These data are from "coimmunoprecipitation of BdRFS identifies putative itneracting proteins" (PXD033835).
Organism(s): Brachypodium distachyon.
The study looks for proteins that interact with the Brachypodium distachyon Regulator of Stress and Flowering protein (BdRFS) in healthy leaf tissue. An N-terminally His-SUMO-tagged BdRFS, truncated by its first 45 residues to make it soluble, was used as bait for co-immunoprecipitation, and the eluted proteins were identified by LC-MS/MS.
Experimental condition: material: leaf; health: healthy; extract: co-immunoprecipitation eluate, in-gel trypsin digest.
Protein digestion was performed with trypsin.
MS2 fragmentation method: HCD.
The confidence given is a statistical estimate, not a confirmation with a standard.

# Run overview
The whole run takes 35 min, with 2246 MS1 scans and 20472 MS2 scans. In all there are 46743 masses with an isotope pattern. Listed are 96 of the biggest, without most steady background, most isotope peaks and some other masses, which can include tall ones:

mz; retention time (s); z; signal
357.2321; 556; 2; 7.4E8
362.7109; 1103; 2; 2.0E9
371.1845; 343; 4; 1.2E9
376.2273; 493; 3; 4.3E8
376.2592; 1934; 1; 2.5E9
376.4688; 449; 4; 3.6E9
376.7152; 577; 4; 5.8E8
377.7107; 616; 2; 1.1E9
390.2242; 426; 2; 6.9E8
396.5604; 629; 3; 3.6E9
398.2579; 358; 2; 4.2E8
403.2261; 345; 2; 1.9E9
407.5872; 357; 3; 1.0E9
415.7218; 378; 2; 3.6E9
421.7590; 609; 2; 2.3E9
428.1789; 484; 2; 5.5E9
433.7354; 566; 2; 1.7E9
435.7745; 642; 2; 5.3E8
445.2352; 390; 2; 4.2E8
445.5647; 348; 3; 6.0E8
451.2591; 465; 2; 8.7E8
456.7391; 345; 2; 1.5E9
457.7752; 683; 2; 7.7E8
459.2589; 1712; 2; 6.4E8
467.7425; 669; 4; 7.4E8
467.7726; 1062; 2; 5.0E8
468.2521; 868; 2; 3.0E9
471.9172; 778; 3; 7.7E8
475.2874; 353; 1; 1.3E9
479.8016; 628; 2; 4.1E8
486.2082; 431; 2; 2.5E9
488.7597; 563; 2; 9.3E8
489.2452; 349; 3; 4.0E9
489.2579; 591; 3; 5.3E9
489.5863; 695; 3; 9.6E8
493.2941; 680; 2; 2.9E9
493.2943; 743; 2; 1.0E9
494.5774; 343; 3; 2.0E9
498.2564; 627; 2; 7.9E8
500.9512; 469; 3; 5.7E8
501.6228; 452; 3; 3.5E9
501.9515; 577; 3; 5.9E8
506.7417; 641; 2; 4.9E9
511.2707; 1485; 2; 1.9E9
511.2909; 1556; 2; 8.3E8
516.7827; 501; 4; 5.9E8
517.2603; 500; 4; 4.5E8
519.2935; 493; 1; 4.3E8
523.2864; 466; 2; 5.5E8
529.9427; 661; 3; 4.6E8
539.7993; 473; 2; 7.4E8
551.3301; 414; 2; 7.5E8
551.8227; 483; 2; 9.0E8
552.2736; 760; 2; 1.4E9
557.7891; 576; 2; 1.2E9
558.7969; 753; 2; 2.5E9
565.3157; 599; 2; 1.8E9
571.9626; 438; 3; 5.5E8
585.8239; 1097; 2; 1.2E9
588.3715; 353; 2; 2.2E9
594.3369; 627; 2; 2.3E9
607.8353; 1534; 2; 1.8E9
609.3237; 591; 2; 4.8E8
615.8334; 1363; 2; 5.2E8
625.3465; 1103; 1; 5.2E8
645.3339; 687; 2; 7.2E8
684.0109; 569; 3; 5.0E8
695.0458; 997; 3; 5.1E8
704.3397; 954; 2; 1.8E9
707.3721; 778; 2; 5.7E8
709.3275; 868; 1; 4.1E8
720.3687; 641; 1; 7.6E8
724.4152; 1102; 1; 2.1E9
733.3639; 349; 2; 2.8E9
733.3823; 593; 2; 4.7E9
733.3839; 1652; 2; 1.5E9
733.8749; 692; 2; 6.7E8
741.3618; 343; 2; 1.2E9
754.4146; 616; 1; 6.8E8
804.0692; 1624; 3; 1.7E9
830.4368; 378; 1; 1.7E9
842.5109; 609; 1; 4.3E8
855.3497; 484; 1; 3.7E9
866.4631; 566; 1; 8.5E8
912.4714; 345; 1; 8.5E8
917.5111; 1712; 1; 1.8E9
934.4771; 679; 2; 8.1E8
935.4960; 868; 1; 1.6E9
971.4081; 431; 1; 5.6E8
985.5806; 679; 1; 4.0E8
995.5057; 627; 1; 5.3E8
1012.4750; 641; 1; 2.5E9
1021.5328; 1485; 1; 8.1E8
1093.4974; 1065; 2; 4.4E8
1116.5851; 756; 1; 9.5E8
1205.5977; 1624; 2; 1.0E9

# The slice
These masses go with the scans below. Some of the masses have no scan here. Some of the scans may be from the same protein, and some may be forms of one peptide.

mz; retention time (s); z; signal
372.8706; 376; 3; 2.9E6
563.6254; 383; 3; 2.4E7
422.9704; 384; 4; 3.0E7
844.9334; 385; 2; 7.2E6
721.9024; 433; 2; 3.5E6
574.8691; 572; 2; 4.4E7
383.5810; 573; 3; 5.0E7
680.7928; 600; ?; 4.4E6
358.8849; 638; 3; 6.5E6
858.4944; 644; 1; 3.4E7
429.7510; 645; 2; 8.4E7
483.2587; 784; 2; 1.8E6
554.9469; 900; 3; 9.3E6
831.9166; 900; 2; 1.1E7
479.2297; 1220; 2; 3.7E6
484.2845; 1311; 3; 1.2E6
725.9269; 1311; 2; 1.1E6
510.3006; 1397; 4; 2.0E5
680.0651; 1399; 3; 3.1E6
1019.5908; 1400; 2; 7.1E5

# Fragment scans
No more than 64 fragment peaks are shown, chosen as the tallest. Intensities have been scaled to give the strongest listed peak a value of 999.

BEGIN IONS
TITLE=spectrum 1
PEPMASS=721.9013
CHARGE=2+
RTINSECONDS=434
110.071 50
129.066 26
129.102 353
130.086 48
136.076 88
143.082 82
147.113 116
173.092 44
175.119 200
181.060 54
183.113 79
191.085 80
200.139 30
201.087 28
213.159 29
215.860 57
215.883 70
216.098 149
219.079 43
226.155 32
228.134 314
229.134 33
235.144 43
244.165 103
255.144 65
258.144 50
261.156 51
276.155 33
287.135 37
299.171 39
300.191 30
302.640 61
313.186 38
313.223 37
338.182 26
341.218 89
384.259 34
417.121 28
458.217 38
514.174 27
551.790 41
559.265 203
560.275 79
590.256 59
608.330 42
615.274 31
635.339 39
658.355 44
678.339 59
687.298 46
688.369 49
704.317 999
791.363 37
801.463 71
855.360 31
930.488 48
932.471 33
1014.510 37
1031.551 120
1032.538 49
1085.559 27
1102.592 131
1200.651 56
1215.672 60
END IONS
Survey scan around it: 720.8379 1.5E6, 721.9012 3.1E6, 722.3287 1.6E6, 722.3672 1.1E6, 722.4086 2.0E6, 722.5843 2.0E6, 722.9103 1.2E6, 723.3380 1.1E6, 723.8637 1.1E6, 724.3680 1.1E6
Fragment ions:
129.102: y(1)-H2O
228.134: b(3)
1102.592: y(10)
1031.551: y(9)
147.113: y(1)
341.218: b(4)
560.275: y(5)
801.463: y(7)
1215.672: y(11)
261.156: y(2)
688.369: y(6)
130.086: y(1)-NH3
930.488: y(8)
608.330: y(11)^2
551.790: y(10)^2
1014.510: y(9)-NH3
313.223: a(4)
200.139: a(3)
1085.559: y(10)-NH3
129.066: b(2)
Interpretation: GAVLATELKNNANK (near certain, 99%)
From: Eukaryotic translation initiation factor 3 subunit D (LOC100829584, I1HGC4)

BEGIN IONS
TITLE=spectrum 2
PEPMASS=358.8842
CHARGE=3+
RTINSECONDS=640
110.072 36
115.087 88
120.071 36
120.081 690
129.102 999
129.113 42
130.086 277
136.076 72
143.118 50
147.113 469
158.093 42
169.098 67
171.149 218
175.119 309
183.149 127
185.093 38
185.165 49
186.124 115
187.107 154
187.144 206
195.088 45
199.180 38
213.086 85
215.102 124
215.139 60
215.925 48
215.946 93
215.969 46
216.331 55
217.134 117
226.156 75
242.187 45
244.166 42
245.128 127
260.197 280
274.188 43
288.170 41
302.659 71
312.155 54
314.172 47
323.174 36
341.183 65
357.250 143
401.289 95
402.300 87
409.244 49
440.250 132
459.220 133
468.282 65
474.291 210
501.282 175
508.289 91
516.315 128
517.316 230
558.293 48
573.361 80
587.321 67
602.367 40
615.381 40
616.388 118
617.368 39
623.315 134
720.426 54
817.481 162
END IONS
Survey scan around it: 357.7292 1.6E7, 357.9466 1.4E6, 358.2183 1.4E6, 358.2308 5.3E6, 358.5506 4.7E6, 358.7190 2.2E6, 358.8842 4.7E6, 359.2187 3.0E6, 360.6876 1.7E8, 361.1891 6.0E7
Fragment ions:
129.102: y(1)-H2O
120.081: b(3)-H2O^2
147.113: y(1)
260.197: y(2)
130.086: y(1)-NH3
474.291: y(4)
501.282: b(5)
817.481: y(7)
459.220: internal PFVD
573.361: y(5)
169.098: b(4)-NH3^2
720.426: y(6)
409.244: y(7)^2
558.293: internal PFVDV
314.172: internal VDV
242.187: y(2)-H2O
Interpretation: AGKPFVDVLK selected as M+1 (near certain, 99%)
From: Fructose-bisphosphate aldolase (LOC100825584, I1HUD0)

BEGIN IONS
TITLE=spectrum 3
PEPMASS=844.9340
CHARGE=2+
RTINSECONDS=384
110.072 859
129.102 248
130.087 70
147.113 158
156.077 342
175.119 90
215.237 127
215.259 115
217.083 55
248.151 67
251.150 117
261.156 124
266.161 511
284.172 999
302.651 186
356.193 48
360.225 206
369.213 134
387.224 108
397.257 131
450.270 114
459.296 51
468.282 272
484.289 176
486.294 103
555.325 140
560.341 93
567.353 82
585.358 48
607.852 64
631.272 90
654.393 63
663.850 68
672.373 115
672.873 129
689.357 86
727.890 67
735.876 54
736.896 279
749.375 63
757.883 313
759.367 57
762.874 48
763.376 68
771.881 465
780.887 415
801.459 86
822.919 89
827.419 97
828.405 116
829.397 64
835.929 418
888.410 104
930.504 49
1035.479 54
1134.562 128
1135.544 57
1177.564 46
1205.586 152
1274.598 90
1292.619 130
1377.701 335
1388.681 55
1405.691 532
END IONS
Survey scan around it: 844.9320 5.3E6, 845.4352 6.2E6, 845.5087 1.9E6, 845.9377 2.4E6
Fragment ions:
284.172: y(2)
110.072: imm. H
1405.691: b(12)
266.161: y(2)-H2O
771.881: b(13)^2
835.929: precursor-H2O^2
1377.701: a(12)
736.896: y(12)^2
129.102: y(1)-H2O
484.289: y(4)
147.113: y(1)
1205.586: b(10)
555.325: y(5)
397.257: y(3)
1292.619: b(11)
672.873: y(11)^2 isotope
1134.562: b(9)
251.150: internal LH
672.373: y(11)^2
888.410: b(7)
631.272: b(5)
1274.598: b(11)-H2O
801.459: y(7)
130.087: y(1)-NH3
663.850: y(11)-NH3^2
763.376: b(13)-NH3^2
727.890: y(12)-H2O^2
607.852: y(10)^2
654.393: y(6)
759.367: b(6)
1388.681: b(12)-NH3
217.083: b(2)
1035.479: b(8)
930.504: y(8)
762.874: b(13)-H2O^2
Interpretation: TDEERKEFVASLHK (near certain, 99%)
From: Uncharacterized protein (LOC100823444, I1GYI2)

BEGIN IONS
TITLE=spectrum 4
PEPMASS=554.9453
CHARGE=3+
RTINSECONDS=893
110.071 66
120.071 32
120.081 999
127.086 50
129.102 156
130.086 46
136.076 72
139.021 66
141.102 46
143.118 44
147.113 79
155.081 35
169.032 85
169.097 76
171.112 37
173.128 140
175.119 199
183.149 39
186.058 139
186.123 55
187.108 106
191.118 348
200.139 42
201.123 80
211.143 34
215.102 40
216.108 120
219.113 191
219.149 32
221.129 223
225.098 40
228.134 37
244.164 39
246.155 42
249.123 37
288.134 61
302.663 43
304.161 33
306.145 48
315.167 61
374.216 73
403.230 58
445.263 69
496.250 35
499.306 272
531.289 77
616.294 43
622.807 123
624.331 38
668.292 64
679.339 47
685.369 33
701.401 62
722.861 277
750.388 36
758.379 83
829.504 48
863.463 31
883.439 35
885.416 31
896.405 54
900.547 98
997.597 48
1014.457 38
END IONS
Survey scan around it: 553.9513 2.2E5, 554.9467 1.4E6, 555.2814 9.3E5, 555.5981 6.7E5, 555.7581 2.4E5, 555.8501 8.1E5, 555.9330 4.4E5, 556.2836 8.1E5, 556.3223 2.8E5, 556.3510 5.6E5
Fragment ions:
120.081: imm. F
191.118: a(2)
722.861: y(12)^2
175.119: y(1)
219.113: b(2)
173.128: internal SI-CO
622.807: y(10)^2
758.379: y(13)^2
201.123: internal SI
445.263: y(3)
288.134: b(3)-H2O
315.167: internal SIN
306.145: b(3)
679.339: y(11)^2
200.139: internal IN-CO
1014.457: y(8)-NH3
228.134: internal IN
885.416: y(7)-NH3
Interpretation: FASINVENVEDNRR (very likely, 90%)
From: Fructose-bisphosphate aldolase (LOC100825584, I1HUD0)

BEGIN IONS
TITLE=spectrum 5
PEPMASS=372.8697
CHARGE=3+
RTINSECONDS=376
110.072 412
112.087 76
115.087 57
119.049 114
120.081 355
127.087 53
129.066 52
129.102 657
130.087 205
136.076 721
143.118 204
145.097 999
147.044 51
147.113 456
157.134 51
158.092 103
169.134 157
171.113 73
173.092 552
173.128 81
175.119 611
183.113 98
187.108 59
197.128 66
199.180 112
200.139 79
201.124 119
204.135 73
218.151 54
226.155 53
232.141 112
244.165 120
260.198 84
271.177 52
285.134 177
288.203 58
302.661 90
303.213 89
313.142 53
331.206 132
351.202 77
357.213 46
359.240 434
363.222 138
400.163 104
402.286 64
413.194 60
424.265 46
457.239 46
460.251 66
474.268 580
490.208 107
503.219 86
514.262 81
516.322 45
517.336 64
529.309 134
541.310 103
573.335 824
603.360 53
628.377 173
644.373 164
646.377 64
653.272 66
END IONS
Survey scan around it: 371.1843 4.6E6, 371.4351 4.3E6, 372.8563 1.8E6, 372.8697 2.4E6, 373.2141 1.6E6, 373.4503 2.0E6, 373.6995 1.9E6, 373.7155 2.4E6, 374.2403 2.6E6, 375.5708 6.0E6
Fragment ions:
175.119: y(1)
110.072: imm. H
120.081: imm. F
285.134: b(2)
400.163: b(3)
158.092: y(1)-NH3
303.213: y(2)
112.087: imm. R-NH3
402.286: y(3)
603.360: y(5)
516.322: y(4)
Interpretation: HFDLSNVKR selected as M+1 (likely, 80%); anything else (long shot, 20%)
From: dynamin GTPase (LOC100830643, I1IFG9), if the peptide is right

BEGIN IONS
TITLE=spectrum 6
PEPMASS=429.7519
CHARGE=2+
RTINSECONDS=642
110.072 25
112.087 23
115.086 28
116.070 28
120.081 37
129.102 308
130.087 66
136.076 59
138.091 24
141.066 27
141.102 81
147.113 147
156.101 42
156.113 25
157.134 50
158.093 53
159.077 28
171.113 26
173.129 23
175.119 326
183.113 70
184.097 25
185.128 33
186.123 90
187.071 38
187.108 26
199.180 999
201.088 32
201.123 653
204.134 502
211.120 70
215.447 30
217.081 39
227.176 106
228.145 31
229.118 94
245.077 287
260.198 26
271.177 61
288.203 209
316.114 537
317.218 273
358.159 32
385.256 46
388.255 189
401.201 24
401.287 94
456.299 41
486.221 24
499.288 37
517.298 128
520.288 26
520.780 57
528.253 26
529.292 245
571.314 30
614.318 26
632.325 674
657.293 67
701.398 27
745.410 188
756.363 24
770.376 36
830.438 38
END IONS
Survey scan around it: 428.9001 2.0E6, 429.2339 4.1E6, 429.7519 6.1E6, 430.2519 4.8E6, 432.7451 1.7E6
Fragment ions:
199.180: a(2)
632.325: y(6)
316.114: internal DEA
204.134: y(2)
129.102: y(1)-H2O
245.077: internal DE
317.218: y(3)
388.255: y(4)
745.410: y(7)
147.113: y(1)
517.298: y(5)
227.176: b(2)
186.123: y(2)-H2O
130.087: y(1)-NH3
157.134: internal AL-CO
217.081: internal DE-CO
499.288: y(5)-H2O
185.128: internal AL
201.088: internal EA
358.159: internal IDE
187.108: y(2)-NH3
171.113: internal LG
614.318: y(6)-H2O
Interpretation: LIDEALGK (near certain, 99%)
From: Uncharacterized protein (LOC100823444, I1GYI2)
Likely interfering peptide: DLAREGNEIIR (3+), giving y(1) 175.119, b(2) 229.118, y(2) 288.203, y(3) 401.287, y(6) 701.398, b(7) 756.363, y(7) 830.438

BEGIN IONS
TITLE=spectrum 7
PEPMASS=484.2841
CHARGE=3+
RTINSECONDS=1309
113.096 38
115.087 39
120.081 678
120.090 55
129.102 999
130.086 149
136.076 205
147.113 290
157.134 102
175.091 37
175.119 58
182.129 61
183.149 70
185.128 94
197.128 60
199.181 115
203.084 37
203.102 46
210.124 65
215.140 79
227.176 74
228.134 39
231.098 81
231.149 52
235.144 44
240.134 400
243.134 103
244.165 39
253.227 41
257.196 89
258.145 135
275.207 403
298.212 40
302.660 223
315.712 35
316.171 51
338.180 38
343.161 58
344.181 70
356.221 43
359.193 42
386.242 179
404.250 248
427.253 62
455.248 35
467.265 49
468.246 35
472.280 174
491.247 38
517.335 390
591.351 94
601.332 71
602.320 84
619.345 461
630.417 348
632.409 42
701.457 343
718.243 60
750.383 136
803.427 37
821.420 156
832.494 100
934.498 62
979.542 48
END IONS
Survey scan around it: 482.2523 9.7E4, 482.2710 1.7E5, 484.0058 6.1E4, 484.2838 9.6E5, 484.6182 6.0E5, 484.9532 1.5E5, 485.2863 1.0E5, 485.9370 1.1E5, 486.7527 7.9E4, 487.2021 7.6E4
Fragment ions:
129.102: y(1)-H2O
120.081: imm. F
619.345: b(5)
275.207: y(2)
240.134: internal EK-H2O
517.335: y(4)
630.417: y(5)
701.457: y(6)
147.113: y(1)
404.250: y(3)
386.242: y(3)-H2O
472.280: b(4)
821.420: b(7)
130.086: y(1)-NH3
750.383: b(6)
258.145: internal EK
199.181: internal LI-CO
243.134: internal EL
157.134: internal AL-CO
832.494: y(7)
591.351: a(5)
185.128: internal AL
257.196: y(2)-H2O
602.320: b(5)-NH3
231.098: internal TE
215.140: internal EL-CO
227.176: internal LI
601.332: b(5)-H2O
344.181: internal TEL
934.498: b(8)
427.253: internal ALIE
316.171: internal MAL
203.102: internal TE-CO
359.193: b(3)
298.212: internal ALI
491.247: internal TELF
175.091: internal MA-CO
203.084: internal MA
455.248: b(4)-NH3
315.712: y(5)^2
Interpretation: KTELFMALIEKK (near certain, 99%)
From: Uncharacterized protein (LOC100823444, I1GYI2)

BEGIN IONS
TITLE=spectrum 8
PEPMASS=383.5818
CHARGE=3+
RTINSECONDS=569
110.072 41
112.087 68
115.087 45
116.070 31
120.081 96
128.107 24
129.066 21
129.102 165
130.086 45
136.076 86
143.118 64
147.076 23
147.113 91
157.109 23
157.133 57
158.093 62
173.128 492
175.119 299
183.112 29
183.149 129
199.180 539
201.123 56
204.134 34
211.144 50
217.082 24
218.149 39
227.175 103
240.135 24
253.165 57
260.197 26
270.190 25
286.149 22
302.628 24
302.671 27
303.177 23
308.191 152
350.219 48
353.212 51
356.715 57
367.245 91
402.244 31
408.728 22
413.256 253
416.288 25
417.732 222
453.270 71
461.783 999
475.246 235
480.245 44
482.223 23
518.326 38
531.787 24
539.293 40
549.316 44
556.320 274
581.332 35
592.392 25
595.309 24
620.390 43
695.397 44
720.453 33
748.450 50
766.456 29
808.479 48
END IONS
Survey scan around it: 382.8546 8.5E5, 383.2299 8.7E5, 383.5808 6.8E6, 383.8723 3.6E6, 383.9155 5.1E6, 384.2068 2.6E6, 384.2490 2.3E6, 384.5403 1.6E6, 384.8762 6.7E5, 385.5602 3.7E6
Fragment ions:
461.783: y(8)^2
199.180: a(2)
175.119: y(1)
556.320: y(5)
413.256: y(7)^2
308.191: y(8)^3
183.149: internal LP-CO
227.175: b(2)
367.245: internal PLR
453.270: y(8)-NH3^2
112.087: imm. R-NH3
158.093: y(1)-NH3
356.715: y(6)^2
211.144: internal LP
808.479: y(7)-NH3
695.397: y(6)-NH3
620.390: internal PLRPGV
539.293: y(5)-NH3
518.326: y(9)^2
402.244: y(3)
270.190: internal LR
157.109: y(1)-H2O
303.177: y(2)
286.149: y(2)-NH3
Interpretation: LLPLRPGVQR (near certain, 99%)
From: Uncharacterized protein (LOC100823444, I1GYI2)

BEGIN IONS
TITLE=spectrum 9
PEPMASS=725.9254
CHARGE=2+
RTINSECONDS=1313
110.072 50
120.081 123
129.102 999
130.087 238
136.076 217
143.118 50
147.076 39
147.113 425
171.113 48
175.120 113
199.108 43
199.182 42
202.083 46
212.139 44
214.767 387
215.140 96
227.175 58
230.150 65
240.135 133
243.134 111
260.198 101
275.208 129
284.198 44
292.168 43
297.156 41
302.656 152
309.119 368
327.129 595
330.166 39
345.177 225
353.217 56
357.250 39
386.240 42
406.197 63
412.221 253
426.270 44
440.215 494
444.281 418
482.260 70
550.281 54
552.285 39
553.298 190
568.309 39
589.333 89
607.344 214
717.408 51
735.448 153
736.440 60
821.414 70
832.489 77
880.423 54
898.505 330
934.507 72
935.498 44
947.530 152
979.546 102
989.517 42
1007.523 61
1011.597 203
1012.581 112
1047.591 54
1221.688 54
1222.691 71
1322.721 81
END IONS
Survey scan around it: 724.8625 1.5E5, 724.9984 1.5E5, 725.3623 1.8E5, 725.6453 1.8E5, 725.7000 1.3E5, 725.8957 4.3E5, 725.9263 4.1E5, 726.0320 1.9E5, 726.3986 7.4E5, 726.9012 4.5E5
The same neutral mass as scan 7, in a different charge state and at about the same time. The peaks in common include that scan's b(7), b(8), y(1), y(2) and y(7).
Fragment ions:
129.102: y(1)-H2O
147.113: y(1)
130.087: y(1)-NH3
275.208: y(2)
120.081: imm. F
979.546: y(8)
1322.721: y(11)
832.489: y(7)
934.507: b(8)
1222.691: y(10) isotope
821.414: b(7)
230.150: b(2)
1221.688: y(10)
1047.591: b(9)
717.408: precursor-NH3^2
212.139: b(2)-H2O
386.240: y(3)-H2O
Interpretation: KTELFMALIEKK (near certain, 99%)
From: Uncharacterized protein (LOC100823444, I1GYI2)

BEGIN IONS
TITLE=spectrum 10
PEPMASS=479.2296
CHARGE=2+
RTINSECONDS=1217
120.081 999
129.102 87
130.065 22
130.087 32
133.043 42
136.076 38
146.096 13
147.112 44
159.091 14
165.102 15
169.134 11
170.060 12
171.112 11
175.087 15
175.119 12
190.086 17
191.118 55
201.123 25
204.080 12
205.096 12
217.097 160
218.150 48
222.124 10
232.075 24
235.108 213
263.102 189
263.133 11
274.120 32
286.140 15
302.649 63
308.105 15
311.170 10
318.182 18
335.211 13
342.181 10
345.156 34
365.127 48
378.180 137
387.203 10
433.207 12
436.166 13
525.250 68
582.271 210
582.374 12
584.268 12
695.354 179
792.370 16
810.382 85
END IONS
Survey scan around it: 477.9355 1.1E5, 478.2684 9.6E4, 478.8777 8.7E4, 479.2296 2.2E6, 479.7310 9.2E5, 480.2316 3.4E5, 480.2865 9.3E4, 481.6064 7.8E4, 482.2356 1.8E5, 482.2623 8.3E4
Fragment ions:
120.081: imm. F
235.108: a(2)
582.271: y(5)
263.102: b(2)
695.354: y(6)
378.180: y(3)
129.102: y(1)-H2O
810.382: y(7)
525.250: y(4)
218.150: y(2)
365.127: internal GFC[Carbamidomethyl]
147.112: y(1)
133.043: imm. C(cam)
130.087: y(1)-NH3
201.123: y(2)-NH3
232.075: internal C[Carbamidomethyl]A
318.182: internal LGF
792.370: y(7)-H2O
286.140: internal DLG
308.105: internal FC[Carbamidomethyl]
436.166: internal GFC[Carbamidomethyl]A
205.096: internal GF
204.080: internal C[Carbamidomethyl]A-CO
433.207: b(4)
171.112: internal LG
Interpretation: FDLGFC[Carbamidomethyl]AK (near certain, 99%)
From: Uncharacterized protein (LOC100823444, I1GYI2)

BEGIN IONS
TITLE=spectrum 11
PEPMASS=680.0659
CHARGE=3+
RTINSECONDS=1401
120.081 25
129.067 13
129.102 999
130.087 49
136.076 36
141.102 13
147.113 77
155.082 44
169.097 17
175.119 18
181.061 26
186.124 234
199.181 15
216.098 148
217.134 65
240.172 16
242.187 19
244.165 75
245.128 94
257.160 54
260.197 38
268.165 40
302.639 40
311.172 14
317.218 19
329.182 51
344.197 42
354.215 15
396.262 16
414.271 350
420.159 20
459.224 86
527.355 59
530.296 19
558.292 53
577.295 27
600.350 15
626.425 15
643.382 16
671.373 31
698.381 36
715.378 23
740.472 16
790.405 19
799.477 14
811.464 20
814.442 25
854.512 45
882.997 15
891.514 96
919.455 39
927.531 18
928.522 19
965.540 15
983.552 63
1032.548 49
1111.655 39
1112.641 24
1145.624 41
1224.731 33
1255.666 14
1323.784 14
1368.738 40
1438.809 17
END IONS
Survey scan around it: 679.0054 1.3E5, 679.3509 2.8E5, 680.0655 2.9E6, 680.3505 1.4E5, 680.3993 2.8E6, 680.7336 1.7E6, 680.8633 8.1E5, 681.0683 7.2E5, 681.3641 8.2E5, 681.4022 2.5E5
Fragment ions:
129.102: y(1)-H2O
414.271: y(4)
891.514: y(16)^2
459.224: internal PFVD
147.113: y(1)
983.552: y(9)
527.355: y(5)
257.160: b(3)
558.292: internal PFVDV
130.087: y(1)-NH3
854.512: y(8)
344.197: internal PFV
268.165: internal LPG
1111.655: y(10)
260.197: y(2)
1224.731: y(11)
671.373: internal PFVDVL
814.442: b(8)
120.081: b(3)-H2O^2
715.378: b(7)
242.187: y(2)-H2O
317.218: y(3)
927.531: b(9)
169.097: b(4)-NH3^2
1438.809: y(13)
740.472: y(7)
396.262: y(4)-H2O
965.540: y(9)-H2O
882.997: y(16)-NH3^2
354.215: b(4)
626.425: y(6)
600.350: b(6)
1323.784: y(12)
129.067: b(2)
Interpretation: AGKPFVDVLKENNVLPGIK (near certain, 99%)
From: Fructose-bisphosphate aldolase (LOC100825584, I1HUD0)

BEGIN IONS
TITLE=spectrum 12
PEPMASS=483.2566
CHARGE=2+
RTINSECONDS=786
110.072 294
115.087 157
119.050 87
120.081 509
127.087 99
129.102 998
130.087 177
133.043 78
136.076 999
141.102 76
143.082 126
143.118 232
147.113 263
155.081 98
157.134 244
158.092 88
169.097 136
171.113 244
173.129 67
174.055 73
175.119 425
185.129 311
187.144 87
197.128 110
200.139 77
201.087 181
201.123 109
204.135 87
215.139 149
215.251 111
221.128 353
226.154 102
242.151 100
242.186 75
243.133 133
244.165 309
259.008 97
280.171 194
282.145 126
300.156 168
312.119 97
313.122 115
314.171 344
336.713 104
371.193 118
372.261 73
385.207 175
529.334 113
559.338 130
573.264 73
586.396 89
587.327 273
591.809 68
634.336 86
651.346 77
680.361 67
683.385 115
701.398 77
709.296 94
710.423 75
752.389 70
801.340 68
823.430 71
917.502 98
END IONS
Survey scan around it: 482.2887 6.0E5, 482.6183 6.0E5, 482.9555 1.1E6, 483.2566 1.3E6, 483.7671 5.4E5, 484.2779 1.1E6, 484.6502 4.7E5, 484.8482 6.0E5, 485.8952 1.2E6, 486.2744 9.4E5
Fragment ions:
120.081: imm. F
175.119: y(1)
115.087: a(2)
143.082: b(2)
158.092: y(1)-NH3
651.346: y(5)
823.430: y(7)
752.389: y(6)
Interpretation: AAATSLFER (very likely, 90%)
From: acetylserotonin O-methyltransferase (LOC100846894, A0A0Q3K439)

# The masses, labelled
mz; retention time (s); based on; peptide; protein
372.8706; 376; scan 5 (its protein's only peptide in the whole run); HFDLSNVKR selected as M+1 (uncertain); dynamin GTPase (I1IFG9), if the peptide is right (rests on one peptide)
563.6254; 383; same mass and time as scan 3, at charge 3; TDEERKEFVASLHK; Uncharacterized protein (I1GYI2)
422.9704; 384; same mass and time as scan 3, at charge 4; TDEERKEFVASLHK; Uncharacterized protein (I1GYI2)
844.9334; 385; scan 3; TDEERKEFVASLHK; Uncharacterized protein (I1GYI2)
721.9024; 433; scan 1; GAVLATELKNNANK; Eukaryotic translation initiation factor 3 subunit D (I1HGC4)
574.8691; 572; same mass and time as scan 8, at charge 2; LLPLRPGVQR; Uncharacterized protein (I1GYI2)
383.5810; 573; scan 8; LLPLRPGVQR; Uncharacterized protein (I1GYI2)
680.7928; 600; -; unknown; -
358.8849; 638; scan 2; AGKPFVDVLK selected as M+1; Fructose-bisphosphate aldolase (I1HUD0)
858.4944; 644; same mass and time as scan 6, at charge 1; LIDEALGK; Uncharacterized protein (I1GYI2)
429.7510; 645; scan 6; LIDEALGK; Uncharacterized protein (I1GYI2)
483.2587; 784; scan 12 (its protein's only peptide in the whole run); AAATSLFER; acetylserotonin O-methyltransferase (A0A0Q3K439) (rests on one peptide)
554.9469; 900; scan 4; FASINVENVEDNRR; Fructose-bisphosphate aldolase (I1HUD0)
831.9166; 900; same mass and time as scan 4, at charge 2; FASINVENVEDNRR; Fructose-bisphosphate aldolase (I1HUD0)
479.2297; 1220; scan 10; FDLGFC[Carbamidomethyl]AK; Uncharacterized protein (I1GYI2)
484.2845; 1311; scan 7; KTELFMALIEKK; Uncharacterized protein (I1GYI2)
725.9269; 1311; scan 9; KTELFMALIEKK; Uncharacterized protein (I1GYI2)
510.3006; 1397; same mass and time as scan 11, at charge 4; AGKPFVDVLKENNVLPGIK; Fructose-bisphosphate aldolase (I1HUD0)
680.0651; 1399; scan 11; AGKPFVDVLKENNVLPGIK; Fructose-bisphosphate aldolase (I1HUD0)
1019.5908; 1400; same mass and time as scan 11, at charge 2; AGKPFVDVLKENNVLPGIK; Fructose-bisphosphate aldolase (I1HUD0)

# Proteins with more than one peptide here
- Scans 2, 4 and 11: 3 peptides of Fructose-bisphosphate aldolase (LOC100825584, I1HUD0). These scans cover residues 40-53 and 85-103 of its 358 residues.
- Scans 3, 6, 7, 8, 9 and 10: 5 peptides of Uncharacterized protein (LOC100823444, I1GYI2). These scans cover residues 147-160, 162-191 and 305-312 of its 320 residues.